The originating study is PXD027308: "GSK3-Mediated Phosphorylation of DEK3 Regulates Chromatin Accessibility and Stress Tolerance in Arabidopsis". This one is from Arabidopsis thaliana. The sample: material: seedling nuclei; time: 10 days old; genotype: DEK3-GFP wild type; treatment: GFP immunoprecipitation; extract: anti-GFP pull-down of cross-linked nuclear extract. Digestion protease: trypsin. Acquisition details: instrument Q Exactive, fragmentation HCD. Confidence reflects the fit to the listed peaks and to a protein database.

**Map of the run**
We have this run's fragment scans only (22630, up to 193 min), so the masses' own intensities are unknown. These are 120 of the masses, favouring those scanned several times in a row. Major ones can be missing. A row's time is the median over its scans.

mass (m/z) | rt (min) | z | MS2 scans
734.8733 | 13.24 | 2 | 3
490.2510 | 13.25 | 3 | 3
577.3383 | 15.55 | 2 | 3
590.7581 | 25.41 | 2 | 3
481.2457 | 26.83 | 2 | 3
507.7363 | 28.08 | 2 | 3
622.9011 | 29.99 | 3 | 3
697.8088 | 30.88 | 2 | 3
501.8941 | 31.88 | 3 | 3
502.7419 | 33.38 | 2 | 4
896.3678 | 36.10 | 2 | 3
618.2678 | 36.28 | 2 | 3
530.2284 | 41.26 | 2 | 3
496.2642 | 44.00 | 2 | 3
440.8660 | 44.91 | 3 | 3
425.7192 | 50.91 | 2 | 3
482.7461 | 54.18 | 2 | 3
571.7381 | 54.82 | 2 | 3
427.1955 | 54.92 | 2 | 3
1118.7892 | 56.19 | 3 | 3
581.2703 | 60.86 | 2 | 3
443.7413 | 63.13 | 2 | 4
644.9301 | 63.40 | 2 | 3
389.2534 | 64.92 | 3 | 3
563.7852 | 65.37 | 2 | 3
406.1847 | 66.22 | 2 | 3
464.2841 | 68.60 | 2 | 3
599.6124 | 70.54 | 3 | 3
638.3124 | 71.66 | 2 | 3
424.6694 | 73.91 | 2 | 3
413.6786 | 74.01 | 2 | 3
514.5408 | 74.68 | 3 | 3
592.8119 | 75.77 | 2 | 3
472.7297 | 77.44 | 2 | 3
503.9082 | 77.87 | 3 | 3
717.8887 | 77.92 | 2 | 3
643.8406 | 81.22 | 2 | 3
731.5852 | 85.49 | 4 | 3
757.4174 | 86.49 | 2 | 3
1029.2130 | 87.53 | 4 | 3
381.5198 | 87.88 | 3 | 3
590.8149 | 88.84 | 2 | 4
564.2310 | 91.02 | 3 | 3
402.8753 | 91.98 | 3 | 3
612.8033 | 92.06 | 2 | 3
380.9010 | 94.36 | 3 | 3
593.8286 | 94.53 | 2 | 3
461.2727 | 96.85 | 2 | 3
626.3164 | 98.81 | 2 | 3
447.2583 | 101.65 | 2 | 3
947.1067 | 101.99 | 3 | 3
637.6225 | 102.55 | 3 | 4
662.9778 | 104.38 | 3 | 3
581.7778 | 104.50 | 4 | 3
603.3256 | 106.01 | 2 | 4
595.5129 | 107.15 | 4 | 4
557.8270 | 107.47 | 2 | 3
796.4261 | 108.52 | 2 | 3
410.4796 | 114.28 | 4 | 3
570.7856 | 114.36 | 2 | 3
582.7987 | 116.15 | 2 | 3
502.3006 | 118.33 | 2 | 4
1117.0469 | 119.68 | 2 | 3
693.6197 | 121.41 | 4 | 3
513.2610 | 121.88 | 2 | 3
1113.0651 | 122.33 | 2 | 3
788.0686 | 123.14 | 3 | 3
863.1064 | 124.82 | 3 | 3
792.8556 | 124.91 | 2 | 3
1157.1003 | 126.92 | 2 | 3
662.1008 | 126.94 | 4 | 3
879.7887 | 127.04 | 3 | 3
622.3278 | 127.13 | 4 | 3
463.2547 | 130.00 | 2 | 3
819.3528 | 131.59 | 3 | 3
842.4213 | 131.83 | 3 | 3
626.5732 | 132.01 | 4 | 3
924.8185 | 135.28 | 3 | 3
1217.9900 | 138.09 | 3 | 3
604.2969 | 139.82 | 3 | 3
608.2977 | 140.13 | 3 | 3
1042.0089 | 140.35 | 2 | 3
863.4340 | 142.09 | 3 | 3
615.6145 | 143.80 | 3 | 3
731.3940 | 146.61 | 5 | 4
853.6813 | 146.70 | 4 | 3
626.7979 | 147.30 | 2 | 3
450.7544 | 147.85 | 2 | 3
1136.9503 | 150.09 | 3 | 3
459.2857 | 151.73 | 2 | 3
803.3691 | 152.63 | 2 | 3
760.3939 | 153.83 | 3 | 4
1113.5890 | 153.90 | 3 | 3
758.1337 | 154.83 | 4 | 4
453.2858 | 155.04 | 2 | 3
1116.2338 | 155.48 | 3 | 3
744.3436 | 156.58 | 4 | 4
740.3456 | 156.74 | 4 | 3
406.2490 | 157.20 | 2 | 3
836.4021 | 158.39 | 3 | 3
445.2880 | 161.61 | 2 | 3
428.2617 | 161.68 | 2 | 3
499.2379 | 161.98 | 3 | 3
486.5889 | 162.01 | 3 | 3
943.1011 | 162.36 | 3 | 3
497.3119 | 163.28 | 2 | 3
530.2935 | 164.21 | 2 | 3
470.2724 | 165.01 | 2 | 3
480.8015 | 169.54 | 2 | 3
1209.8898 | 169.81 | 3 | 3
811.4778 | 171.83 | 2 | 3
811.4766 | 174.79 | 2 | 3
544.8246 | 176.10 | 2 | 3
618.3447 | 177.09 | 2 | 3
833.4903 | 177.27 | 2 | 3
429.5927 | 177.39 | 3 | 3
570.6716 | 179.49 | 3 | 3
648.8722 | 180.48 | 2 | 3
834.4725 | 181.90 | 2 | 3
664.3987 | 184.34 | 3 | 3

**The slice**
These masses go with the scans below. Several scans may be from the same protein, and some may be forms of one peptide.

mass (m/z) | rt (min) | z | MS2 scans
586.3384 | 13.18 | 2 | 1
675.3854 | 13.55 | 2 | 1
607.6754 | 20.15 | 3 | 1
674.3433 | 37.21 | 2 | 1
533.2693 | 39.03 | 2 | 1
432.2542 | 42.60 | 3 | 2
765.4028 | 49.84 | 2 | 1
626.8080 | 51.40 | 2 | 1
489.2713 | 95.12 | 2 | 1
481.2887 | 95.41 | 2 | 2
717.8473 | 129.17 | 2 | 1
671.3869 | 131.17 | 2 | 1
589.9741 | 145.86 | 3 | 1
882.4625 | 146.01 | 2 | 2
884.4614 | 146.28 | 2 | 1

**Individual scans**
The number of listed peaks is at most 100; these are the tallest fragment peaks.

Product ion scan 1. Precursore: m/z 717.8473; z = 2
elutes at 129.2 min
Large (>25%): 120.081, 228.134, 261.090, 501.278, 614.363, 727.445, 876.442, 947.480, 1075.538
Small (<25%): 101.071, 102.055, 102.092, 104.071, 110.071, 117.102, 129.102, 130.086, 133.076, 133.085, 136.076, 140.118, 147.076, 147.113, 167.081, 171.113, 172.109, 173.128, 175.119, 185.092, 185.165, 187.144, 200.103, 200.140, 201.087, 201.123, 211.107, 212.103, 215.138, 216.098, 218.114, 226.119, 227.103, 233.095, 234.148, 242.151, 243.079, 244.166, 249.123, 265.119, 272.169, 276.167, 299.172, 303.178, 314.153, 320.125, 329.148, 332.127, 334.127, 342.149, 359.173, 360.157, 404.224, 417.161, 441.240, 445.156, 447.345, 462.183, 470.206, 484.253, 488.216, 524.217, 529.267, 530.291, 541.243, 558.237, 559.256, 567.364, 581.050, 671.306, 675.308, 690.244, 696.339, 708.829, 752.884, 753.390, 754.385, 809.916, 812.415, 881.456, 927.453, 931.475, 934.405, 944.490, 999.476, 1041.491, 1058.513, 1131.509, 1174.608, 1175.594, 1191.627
Best match: EMVQAC[+45.9877]LLPGATR
Certainty: strong, 90%
From: Small ribosomal subunit protein uS14c (rps14, P56804)
Fragment annotation:
101.071  immonium Q
102.055  a1
172.109  internal QA-CO
175.119  y1
200.103  internal QA
200.140  internal VQ-CO
226.119  internal PGA
228.134  internal VQ
233.095  a2
243.079  b2-H2O
261.090  b2
276.167  y2
299.172  y6-NH3(2+)
334.127  internal AC[+45.9877]L
342.149  b3-H2O
359.173  internal MVQ
360.157  b3
404.224  y4
462.183  internal QAC[+45.9877]L
470.206  b4-H2O
484.253  y5-NH3
488.216  b4
501.278  y5
529.267  y10-H2O(2+)
541.243  b5-H2O
559.256  b5
614.363  y6
690.244  b6-H2O
727.445  y7
876.442  y8
947.480  y9
1058.513  y10-NH3
1075.538  y10
1174.608  y11

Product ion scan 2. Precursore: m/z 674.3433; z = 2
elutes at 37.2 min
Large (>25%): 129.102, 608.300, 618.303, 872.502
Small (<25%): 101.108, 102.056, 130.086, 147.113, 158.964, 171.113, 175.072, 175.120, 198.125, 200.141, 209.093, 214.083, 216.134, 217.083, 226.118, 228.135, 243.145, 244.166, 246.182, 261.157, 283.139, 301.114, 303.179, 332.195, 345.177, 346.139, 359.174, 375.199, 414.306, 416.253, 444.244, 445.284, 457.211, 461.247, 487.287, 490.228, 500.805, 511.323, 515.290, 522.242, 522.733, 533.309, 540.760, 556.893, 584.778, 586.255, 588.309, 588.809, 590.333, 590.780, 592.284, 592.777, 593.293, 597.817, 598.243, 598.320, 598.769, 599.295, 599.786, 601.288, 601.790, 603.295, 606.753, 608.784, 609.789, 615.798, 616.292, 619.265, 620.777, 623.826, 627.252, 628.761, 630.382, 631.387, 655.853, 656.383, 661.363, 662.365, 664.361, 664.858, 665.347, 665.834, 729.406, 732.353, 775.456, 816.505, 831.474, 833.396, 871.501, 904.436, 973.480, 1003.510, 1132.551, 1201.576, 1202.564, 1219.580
Best match: KSEVATIEDGGNK
Certainty: very strong, 99%
From: PWWP domain-containing protein 3 (PDP3, Q9FNE4)
Fragment annotation:
101.108  a1
102.056  immonium E
129.102  y1-H2O
130.086  y1-NH3
147.113  y1
198.125  b2-H2O
216.134  b2
243.145  y2-H2O
261.157  y2
345.177  b3
375.199  y4
416.253  a4
444.244  b4
487.287  a5
490.228  y5
515.290  b5
592.284  b12-H2O(2+)
592.777  b12-NH3(2+)
598.320  b6-H2O
599.295  b6-NH3
601.288  b12(2+)
601.790  y12-NH3(2+)
619.265  y6
665.347  parent-H2O(2+)
665.834  parent-NH3(2+)
729.406  b7
732.353  y7
833.396  y8
904.436  y9
973.480  b9
1003.510  y10
1132.551  y11
1201.576  b12
1202.564  y12-NH3
1219.580  y12

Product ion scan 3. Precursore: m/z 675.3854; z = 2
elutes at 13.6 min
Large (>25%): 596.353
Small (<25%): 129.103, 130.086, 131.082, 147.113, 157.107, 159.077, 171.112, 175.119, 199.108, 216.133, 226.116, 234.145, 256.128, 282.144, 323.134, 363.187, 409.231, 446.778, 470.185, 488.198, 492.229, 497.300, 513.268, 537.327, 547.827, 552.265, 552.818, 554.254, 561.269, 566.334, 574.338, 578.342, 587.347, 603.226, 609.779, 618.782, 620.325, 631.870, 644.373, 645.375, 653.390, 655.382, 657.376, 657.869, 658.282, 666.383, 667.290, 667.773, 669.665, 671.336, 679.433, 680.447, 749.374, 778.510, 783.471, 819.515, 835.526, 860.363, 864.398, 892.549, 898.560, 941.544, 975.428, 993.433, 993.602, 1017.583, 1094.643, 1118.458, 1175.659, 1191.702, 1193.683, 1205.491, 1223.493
Best match: SAPTTGGVK(me)KPHR
Certainty: strong, 90%
From: Histone H3.3 (HTR4, P59169) (or a close relative)
Fragment annotation:
131.082  a2
157.107  y1-H2O
159.077  b2
171.112  internal PT-CO
175.119  y1
199.108  internal PT
256.128  b3
409.231  y3
446.778  y8(2+)
497.300  y9(2+)
513.268  internal PTTGGV
537.327  y4
547.827  y10(2+)
554.254  b7-H2O
587.347  y11-H2O(2+)
596.353  y11(2+)
631.870  y12(2+)
666.383  parent-H2O(2+)
671.336  b8
679.433  y5
778.510  y6
835.526  y7
892.549  y8
941.544  b10
993.602  y9
1094.643  y10
1175.659  b12
1191.702  y11

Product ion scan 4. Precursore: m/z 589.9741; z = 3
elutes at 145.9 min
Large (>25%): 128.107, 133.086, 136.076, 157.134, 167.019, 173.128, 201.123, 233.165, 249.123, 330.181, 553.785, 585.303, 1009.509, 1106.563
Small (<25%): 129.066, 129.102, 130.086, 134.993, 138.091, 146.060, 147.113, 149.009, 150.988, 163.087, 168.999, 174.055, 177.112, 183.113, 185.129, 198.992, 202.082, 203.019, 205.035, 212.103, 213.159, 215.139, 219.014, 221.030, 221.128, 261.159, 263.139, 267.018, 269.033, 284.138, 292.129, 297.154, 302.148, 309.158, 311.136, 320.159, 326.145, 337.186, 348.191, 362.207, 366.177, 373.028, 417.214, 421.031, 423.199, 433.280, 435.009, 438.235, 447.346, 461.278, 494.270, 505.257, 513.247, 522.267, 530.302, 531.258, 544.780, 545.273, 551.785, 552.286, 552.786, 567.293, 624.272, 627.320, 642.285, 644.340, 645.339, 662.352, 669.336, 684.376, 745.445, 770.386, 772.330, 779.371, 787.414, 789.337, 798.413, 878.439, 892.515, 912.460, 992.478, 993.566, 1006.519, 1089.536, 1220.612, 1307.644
Best match: VTFISNPPNNVFTW(kyn)K
Certainty: strong, 90%
From: TRAF-like family protein (At5g26280, A0A1P8BA53)
Fragment annotation:
129.102  y1-H2O
130.086  y1-NH3
147.113  y1
173.128  a2
183.113  b2-H2O
201.123  b2
202.082  internal SN
212.103  internal NP
221.128  internal TF-CO
233.165  internal FI-CO
249.123  internal TF
261.159  internal FI
292.129  internal TW(kyn)
309.158  internal NPP
320.159  y2-NH3
326.145  internal PNN
330.181  b3-H2O
337.186  y2
348.191  b3
362.207  internal TFI
423.199  internal NPPN
433.280  a4
438.235  y3
461.278  b4
505.257  y8(2+)
522.267  internal PPNNV
530.302  b5-H2O
544.780  y9-H2O(2+)
545.273  y9-NH3(2+)
553.785  y9(2+)
567.293  y4-H2O
585.303  y4
644.340  b6-H2O
662.352  b6
669.336  internal PPNNVF
684.376  y5
798.413  y6
912.460  y7
992.478  y8-NH3
1009.509  y8
1089.536  y9-NH3
1106.563  y9
1220.612  y10
1307.644  y11

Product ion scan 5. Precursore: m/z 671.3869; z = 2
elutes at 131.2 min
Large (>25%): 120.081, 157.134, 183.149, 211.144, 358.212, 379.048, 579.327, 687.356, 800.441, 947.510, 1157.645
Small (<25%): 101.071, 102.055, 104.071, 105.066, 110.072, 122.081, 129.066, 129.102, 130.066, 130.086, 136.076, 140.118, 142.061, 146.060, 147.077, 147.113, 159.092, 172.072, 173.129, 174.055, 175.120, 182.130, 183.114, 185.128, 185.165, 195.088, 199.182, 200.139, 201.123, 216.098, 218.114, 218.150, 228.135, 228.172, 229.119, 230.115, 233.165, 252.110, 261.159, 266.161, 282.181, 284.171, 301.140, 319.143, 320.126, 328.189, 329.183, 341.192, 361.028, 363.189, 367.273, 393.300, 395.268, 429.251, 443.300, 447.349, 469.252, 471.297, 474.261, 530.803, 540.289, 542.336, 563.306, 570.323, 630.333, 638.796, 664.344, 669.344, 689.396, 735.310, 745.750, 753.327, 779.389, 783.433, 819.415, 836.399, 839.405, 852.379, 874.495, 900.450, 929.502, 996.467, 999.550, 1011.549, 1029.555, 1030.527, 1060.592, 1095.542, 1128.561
Best match: ALPIFLFAQGHK
Certainty: very strong, 99%
From: TRAF-like family protein (At5g26280, A0A1P8BA53)
Fragment annotation:
101.071  immonium Q
110.072  immonium H
120.081  immonium F
129.102  y1-H2O
130.086  y1-NH3
147.113  y1
157.134  a2
183.149  internal LP-CO
185.128  b2
195.088  internal GH
211.144  internal LP
233.165  internal IF-CO
261.159  internal IF
266.161  y2-H2O
282.181  b3
284.171  y2
341.192  y3
358.212  internal PIF
367.273  a4
395.268  b4
469.252  y4
471.297  internal LPIF
474.261  y8(2+)
530.803  y9(2+)
540.289  y5
542.336  b5
579.327  y10(2+)
687.356  y6
800.441  y7
947.510  y8
1060.592  y9
1157.645  y10

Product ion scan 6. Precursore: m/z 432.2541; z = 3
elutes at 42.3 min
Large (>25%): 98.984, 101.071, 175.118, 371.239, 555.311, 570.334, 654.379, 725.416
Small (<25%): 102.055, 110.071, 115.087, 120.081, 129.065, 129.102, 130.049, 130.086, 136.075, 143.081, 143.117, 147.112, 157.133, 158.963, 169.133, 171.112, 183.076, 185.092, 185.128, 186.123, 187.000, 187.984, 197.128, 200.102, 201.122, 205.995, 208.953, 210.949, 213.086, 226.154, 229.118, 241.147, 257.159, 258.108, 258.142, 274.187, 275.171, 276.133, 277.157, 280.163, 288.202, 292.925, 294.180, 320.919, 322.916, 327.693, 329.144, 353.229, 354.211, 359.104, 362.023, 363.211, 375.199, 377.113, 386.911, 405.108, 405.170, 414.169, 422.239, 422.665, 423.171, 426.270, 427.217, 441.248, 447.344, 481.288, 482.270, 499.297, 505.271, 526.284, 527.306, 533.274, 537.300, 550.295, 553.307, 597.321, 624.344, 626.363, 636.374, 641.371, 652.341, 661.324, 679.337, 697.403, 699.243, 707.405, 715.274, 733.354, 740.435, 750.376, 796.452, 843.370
Best match: KPTVEVAAQPVR
Certainty: very strong, 99%
From: Putative DNA-binding protein At1g48610 (At1g48610, Q94AD1)
Fragment annotation:
101.071  immonium Q
102.055  immonium E
115.087  internal AA-CO
143.081  internal AA
143.117  internal VA-CO
169.133  internal PV-CO
171.112  internal VA
175.118  y1
186.123  y3(2+)
197.128  internal PV
200.102  internal AQ
201.122  internal TV
226.154  b2
229.118  internal VE
257.159  y2-NH3
274.187  y2
277.157  y5-NH3(2+)
327.693  b6(2+)
353.229  y3-H2O
354.211  y3-NH3
363.211  b7(2+)
371.239  y3
426.270  b4
427.217  internal PTVE
481.288  y4-H2O
482.270  y4-NH3
499.297  y4
526.284  internal PTVEV
537.300  b5-H2O
553.307  y5-NH3
555.311  b5
570.334  y5
597.321  internal PTVEVA
624.344  y6-NH3
636.374  b6-H2O
641.371  y6
654.379  b6
707.405  b7-H2O
725.416  b7
740.435  y7
796.452  b8

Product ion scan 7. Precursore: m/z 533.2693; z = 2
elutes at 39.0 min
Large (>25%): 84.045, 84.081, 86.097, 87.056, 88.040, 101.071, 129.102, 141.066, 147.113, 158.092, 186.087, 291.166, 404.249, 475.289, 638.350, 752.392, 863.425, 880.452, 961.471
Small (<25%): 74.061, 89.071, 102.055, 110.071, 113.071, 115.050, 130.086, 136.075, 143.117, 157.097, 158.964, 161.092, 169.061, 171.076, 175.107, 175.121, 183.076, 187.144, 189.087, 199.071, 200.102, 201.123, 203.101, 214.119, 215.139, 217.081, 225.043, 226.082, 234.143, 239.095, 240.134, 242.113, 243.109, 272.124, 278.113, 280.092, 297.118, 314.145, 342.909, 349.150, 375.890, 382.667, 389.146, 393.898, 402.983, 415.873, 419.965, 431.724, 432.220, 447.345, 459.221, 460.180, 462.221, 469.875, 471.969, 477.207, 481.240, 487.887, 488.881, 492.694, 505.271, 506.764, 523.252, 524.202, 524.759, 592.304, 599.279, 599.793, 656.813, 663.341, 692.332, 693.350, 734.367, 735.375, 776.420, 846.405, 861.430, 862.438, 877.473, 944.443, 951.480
Best match: NAQNYAIGSK
Certainty: very strong, 99%
From: Beta-glucosidase 23 (BGLU23, Q9SR37)
Fragment annotation:
84.045  immonium Q-NH3
84.081  immonium K-NH3
86.097  immonium L/I
87.056  a1
101.071  immonium Q
129.102  y1-H2O
130.086  y1-NH3
136.075  immonium Y
147.113  y1
158.092  a2
169.061  b2-NH3
186.087  b2
200.102  internal AQ
234.143  y2
243.109  internal QN
278.113  internal NY
291.166  y3
297.118  b3-NH3
314.145  b3
349.150  internal NYA
404.249  y4
431.724  y8-H2O(2+)
432.220  y8-NH3(2+)
475.289  y5
477.207  internal AQNY
524.759  parent-NH3(2+)
638.350  y6
752.392  y7
862.438  y8-H2O
863.425  y8-NH3
880.452  y8
951.480  y9

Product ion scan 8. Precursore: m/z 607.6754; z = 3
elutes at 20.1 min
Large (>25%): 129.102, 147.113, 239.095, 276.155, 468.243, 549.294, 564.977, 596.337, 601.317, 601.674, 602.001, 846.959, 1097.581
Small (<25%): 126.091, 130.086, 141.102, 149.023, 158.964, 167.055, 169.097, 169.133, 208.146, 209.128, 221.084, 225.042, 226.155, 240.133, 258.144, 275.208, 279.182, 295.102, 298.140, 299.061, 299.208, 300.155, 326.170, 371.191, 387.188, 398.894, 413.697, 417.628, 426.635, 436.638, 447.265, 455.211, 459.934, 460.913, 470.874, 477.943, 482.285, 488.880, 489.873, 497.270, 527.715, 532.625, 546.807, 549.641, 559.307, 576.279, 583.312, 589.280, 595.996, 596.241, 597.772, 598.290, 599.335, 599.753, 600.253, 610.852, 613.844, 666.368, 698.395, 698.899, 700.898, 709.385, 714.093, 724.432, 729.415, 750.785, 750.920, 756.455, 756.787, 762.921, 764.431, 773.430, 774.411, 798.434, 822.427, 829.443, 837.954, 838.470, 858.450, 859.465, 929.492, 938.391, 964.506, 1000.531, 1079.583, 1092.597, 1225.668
Best match: KPAEK(ac)KPAAEKPVEEK
Certainty: strong, 85%
From: Histone H2B.6 (H2B, O23629)
Fragment annotation:
126.091  immonium K(ac)-NH3
129.102  y1-H2O
130.086  y1-NH3
141.102  internal PA-CO
147.113  y1
169.097  internal PA
208.146  b2-H2O
209.128  b2-NH3
226.155  b2
240.133  internal PAA
258.144  y2-H2O
276.155  y2
279.182  b3-H2O
298.140  internal PAE
299.208  internal K(ac)K
300.155  internal EK(ac)
326.170  internal PVE
371.191  internal AEK(ac)
387.188  y3-H2O
455.211  internal PVEE
468.243  internal PAEK(ac)
482.285  b9(2+)
497.270  internal PAAEK
532.625  y14(3+)
546.807  b10(2+)
549.294  y10(2+)
564.977  y15(3+)
583.312  y5-H2O
596.337  b5
601.317  y5
601.674  parent-H2O(3+)
602.001  parent-NH3(3+)
610.852  b11(2+)
698.395  y12(2+)
698.899  y12(2+) 13C
724.432  b6
729.415  y6
762.921  y13(2+)
764.431  b14-H2O(2+)
773.430  b14(2+)
798.434  y14(2+)
829.443  b15-NH3(2+)
837.954  b15(2+)
846.959  y15(2+)
858.450  y7
929.492  y8
1000.531  y9
1092.597  b10
1097.581  y10
1225.668  y11

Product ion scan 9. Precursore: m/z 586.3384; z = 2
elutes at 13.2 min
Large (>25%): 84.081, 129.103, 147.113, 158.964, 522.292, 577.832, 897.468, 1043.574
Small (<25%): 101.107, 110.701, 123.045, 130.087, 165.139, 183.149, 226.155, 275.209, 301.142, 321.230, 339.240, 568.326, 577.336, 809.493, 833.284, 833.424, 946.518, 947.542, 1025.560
Best match: KPITNDEVKK
Certainty: very strong, 98%
From: GLABROUS1 enhancer-binding protein-like (GEBPL, Q9SB42)
Fragment annotation:
84.081  immonium K-NH3
101.107  a1
129.103  y1-H2O
130.087  y1-NH3
147.113  y1
226.155  b2
275.209  y2
321.230  b3-H2O
339.240  b3
522.292  y9(2+)
577.336  parent-H2O(2+)
577.832  parent-NH3(2+)
897.468  b8
946.518  y8
1025.560  b9
1043.574  y9

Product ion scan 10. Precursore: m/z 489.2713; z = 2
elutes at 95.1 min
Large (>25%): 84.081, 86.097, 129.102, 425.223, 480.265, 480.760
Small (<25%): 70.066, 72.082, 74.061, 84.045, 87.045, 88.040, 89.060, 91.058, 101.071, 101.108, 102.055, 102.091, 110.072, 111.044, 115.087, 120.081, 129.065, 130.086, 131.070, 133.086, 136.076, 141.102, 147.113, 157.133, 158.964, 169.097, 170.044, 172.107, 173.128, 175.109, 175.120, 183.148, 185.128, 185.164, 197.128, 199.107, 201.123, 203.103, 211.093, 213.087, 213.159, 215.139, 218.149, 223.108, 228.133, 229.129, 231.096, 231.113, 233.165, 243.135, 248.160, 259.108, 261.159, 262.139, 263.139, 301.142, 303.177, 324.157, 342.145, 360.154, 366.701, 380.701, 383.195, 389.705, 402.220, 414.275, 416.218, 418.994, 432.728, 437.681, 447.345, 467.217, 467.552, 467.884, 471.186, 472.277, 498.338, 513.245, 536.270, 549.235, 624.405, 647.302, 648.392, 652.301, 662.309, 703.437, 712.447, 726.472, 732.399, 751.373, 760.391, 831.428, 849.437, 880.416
Best match: LVLPGELAK with a calcium ion in place of two protons (+37.947 Da) (unlocalised)
Certainty: weak, 45%
From: Histone H2B.6 (H2B, O23629) (or a close relative), if the peptide is right
Fragment annotation:
70.066  immonium P
72.082  immonium V
84.081  immonium K-NH3
86.097  immonium L/I
101.108  immonium K
129.102  y1-H2O
130.086  y1-NH3
147.113  y1
185.164  a2
201.123  y2-NH3
213.159  b2
218.149  y2
383.195  y7(2+)
432.728  y8(2+)
480.265  parent-H2O(2+)
480.760  parent-NH3(2+)
647.302  b6
652.301  y6
732.399  a7
760.391  b7
831.428  b8

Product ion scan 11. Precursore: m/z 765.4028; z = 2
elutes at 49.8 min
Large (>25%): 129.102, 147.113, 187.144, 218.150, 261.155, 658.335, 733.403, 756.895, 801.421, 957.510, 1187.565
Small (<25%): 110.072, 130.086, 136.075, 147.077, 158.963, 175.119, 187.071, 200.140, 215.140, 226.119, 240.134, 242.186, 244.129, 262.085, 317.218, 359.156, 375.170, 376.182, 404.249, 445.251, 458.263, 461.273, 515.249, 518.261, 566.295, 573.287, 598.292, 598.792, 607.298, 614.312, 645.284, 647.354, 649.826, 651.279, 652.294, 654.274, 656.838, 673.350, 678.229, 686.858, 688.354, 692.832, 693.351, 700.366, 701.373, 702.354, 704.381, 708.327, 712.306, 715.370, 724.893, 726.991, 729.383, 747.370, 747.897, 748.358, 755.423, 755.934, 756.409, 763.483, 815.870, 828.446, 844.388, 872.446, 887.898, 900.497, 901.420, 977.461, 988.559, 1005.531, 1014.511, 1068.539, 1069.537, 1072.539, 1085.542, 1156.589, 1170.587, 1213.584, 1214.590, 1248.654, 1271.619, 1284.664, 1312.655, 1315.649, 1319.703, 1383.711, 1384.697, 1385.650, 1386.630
Best match: TLKDDGVVQENGVR
Certainty: very strong, 99%
From: PWWP domain-containing protein 3 (PDP3, Q9FNE4)
Fragment annotation:
175.119  y1
187.144  a2
215.140  b2
359.156  internal KDD
445.251  y4
458.263  b4
573.287  b5
649.826  y12-NH3(2+)
658.335  y12(2+)
702.354  y6
729.383  b7
801.421  y7
828.446  b8
900.497  y8
957.510  y9
1072.539  y10
1085.542  b10
1187.565  y11
1315.649  y12

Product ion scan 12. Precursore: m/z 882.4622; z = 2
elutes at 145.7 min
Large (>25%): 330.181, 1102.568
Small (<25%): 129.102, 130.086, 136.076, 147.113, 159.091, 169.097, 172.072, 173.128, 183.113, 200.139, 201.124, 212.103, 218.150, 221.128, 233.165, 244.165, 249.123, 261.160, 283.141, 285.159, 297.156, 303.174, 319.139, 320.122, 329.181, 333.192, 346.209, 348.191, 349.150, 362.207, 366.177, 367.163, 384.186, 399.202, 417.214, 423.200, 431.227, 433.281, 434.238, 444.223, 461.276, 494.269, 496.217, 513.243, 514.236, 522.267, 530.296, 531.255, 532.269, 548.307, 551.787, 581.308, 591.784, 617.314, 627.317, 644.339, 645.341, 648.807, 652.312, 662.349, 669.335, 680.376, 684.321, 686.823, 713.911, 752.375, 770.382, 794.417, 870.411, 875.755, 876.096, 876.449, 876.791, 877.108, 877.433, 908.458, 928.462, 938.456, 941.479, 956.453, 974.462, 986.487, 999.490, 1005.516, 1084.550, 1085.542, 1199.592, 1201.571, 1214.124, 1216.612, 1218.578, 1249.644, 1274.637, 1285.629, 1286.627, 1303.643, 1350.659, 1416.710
Relative to scan 4, the neutral mass is about 3.99 Da lighter. Recurring here: scan 4's b2, b3, b4, b6 and y1. Shifted by that mass: that scan's y2 to 333.192, y3 to 434.238, y4 to 581.308, y5 to 680.376, y6 to 794.417.
Best match: VTFISNPPNNVFTWK
Certainty: very strong, 99%
From: TRAF-like family protein (At5g26280, A0A1P8BA53)
Fragment annotation:
129.102  y1-H2O
130.086  y1-NH3
147.113  y1
159.091  immonium W
173.128  a2
183.113  b2-H2O
201.124  b2
212.103  internal NP
221.128  internal TF-CO
233.165  internal FI-CO
249.123  internal TF
261.160  internal FI
330.181  b3-H2O
333.192  y2
348.191  b3
362.207  internal TFI
417.214  y3-NH3
423.200  internal NPPN
433.281  a4
434.238  y3
461.276  b4
522.267  internal PPNNV
530.296  b5-H2O
548.307  b5
551.787  y9(2+)
581.308  y4
644.339  b6-H2O
662.349  b6
669.335  internal PPNNVF
680.376  y5
794.417  y6
908.458  y7
1005.516  y8
1084.550  b10
1085.542  y9-NH3
1102.568  y9
1199.592  y10-NH3
1216.612  y10
1285.629  y11-H2O
1286.627  y11-NH3
1303.643  y11

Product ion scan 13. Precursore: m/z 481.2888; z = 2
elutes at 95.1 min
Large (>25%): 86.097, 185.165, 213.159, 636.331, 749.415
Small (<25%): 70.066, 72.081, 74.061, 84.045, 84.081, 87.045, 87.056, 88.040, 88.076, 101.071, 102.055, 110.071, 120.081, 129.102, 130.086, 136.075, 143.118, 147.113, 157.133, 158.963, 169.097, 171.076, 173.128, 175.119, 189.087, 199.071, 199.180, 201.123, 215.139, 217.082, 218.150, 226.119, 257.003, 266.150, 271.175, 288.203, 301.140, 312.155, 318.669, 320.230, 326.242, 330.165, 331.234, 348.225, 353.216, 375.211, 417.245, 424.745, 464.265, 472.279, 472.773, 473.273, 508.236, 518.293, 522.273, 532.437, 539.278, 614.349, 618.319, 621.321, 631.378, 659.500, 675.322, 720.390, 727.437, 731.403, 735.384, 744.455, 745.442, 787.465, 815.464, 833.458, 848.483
Best match: LVLPGELAK plus a sodium ion in place of a proton (+21.982 Da), site not determined
Certainty: strong, 90%
From: Histone H2B.6 (H2B, O23629) (or a close relative)
Fragment annotation:
70.066  immonium P
72.081  immonium V
84.081  immonium K-NH3
86.097  immonium L/I
129.102  y1-H2O
130.086  y1-NH3
147.113  y1
185.165  a2
201.123  y2-NH3
213.159  b2
218.150  y2
318.669  y6(2+)
326.242  b3
331.234  y3
375.211  y7(2+)
424.745  y8(2+)
472.279  parent-H2O(2+)
472.773  parent-NH3(2+)
539.278  y5
618.319  y6-H2O
636.331  y6
731.403  y7-H2O
749.415  y7
787.465  a8
815.464  b8
848.483  y8

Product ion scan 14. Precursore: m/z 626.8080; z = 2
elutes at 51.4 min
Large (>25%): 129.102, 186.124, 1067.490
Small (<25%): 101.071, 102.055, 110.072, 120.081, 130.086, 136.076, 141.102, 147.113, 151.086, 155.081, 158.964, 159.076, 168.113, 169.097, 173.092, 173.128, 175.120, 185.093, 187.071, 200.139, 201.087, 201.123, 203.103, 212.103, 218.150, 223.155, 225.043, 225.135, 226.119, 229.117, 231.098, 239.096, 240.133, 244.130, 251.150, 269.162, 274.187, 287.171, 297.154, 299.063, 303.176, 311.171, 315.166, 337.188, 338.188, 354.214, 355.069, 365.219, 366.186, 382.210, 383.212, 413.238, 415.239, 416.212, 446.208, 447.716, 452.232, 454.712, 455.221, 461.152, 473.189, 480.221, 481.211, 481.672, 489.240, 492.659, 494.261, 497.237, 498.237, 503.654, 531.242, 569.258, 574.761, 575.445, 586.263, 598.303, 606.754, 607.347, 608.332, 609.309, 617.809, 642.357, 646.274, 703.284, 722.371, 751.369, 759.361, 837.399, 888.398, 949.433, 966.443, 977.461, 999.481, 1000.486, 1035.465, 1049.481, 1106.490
Best match: GKTEDDIEFAK
Certainty: very strong, 99%
From: GLABROUS1 enhancer-binding protein-like (GEBPL, Q9SB42)
Fragment annotation:
102.055  immonium E
120.081  immonium F
129.102  y1-H2O
130.086  y1-NH3
147.113  y1
168.113  b2-H2O
169.097  b2-NH3
186.124  b2
200.139  y2-H2O
201.123  y2-NH3
203.103  internal TE-CO
218.150  y2
229.117  internal DI
231.098  internal TE
269.162  b3-H2O
287.171  b3
365.219  y3
416.212  b4
461.152  internal TEDD
473.189  internal EDDI
494.261  y4
531.242  b5
598.303  y10(2+)
607.347  y5
646.274  b6
722.371  y6
759.361  b7
837.399  y7
888.398  b8
966.443  y8
1035.465  b9
1049.481  y9-H2O
1067.490  y9
1106.490  b10

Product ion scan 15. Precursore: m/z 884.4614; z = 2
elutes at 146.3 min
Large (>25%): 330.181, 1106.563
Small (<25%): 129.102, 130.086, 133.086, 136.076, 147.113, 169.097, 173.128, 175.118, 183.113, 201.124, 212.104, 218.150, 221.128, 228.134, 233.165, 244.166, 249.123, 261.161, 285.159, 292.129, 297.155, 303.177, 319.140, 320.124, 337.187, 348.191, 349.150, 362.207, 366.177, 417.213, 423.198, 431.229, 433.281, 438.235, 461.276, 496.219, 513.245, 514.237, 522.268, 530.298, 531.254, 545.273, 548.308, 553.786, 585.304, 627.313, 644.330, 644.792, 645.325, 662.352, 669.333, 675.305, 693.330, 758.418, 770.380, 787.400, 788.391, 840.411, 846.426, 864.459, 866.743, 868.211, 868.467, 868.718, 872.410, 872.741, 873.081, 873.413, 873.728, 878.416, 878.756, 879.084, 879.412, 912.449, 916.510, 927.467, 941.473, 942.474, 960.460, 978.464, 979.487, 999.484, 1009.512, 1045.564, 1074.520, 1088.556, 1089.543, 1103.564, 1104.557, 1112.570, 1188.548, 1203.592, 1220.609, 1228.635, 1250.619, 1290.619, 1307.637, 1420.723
The same neutral mass as scan 4, in a different charge state and at about the same time. The peaks in common include scan 4's y2, y3, y4, y8, y9, y9(2+), y10 and y11.
Best match: VTFISNPPNNVFTW(kyn)K
Certainty: strong, 90%
From: TRAF-like family protein (At5g26280, A0A1P8BA53)
Fragment annotation:
129.102  y1-H2O
130.086  y1-NH3
147.113  y1
173.128  a2
183.113  b2-H2O
201.124  b2
212.104  internal NP
221.128  internal TF-CO
233.165  internal FI-CO
249.123  internal TF
261.161  internal FI
292.129  internal TW(kyn)
330.181  b3-H2O
337.187  y2
348.191  b3
362.207  internal TFI
423.198  internal NPPN
433.281  a4
438.235  y3
461.276  b4
522.268  internal PPNNV
530.298  b5-H2O
545.273  y9-NH3(2+)
548.308  b5
553.786  y9(2+)
585.304  y4
645.325  b6-NH3
662.352  b6
669.333  internal PPNNVF
1009.512  y8
1088.556  y9-H2O
1089.543  y9-NH3
1106.563  y9
1220.609  y10
1290.619  y11-NH3
1307.637  y11
1420.723  y12

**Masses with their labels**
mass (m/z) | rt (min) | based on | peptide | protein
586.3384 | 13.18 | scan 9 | KPITNDEVKK | GEBPL
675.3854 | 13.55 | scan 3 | SAPTTGGVK(me)KPHR | HTR4 (or a close relative)
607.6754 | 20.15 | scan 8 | KPAEK(ac)KPAAEKPVEEK | H2B
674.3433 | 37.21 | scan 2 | KSEVATIEDGGNK | PDP3
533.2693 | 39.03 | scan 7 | NAQNYAIGSK | BGLU23
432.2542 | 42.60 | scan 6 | KPTVEVAAQPVR | At1g48610
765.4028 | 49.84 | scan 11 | TLKDDGVVQENGVR | PDP3
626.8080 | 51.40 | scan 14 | GKTEDDIEFAK | GEBPL
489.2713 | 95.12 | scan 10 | LVLPGELAK plus a calcium ion in place of two protons (+37.947 Da), site not determined (only a guess) | H2B (or a close relative), if the peptide is right
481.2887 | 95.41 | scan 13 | LVLPGELAK plus a sodium ion in place of a proton (+21.982 Da), site not determined | H2B (or a close relative)
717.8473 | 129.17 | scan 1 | EMVQAC[+45.9877]LLPGATR | rps14
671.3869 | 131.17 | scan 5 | ALPIFLFAQGHK | TRAF-like family protein (A0A1P8BA53)
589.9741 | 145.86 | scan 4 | VTFISNPPNNVFTW(kyn)K | TRAF-like family protein (A0A1P8BA53)
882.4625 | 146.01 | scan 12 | VTFISNPPNNVFTWK | TRAF-like family protein (A0A1P8BA53)
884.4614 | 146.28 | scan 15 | VTFISNPPNNVFTW(kyn)K | TRAF-like family protein (A0A1P8BA53)

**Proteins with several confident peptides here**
- Scans 2 and 11: 2 peptides of PWWP domain-containing protein 3 (PDP3, Q9FNE4). These scans cover residues 28-41 and 441-453 of its 1008 residues.
- Scans 4, 5, 12 and 15: 2 peptides of TRAF-like family protein (At5g26280, A0A1P8BA53). These scans cover residues 222-236 and 276-287 of its 369 residues.
- Scans 8 and 13: 2 peptides of Histone H2B.6 (H2B, O23629). These scans cover residues 8-23 and 126-134 of its 150 residues. 1 of the peptides could also come from a close relative. Scan 10 may belong here too.
- Scans 9 and 14: 2 peptides of GLABROUS1 enhancer-binding protein-like (GEBPL, Q9SB42). These scans cover residues 122-131 and 213-223 of its 368 residues.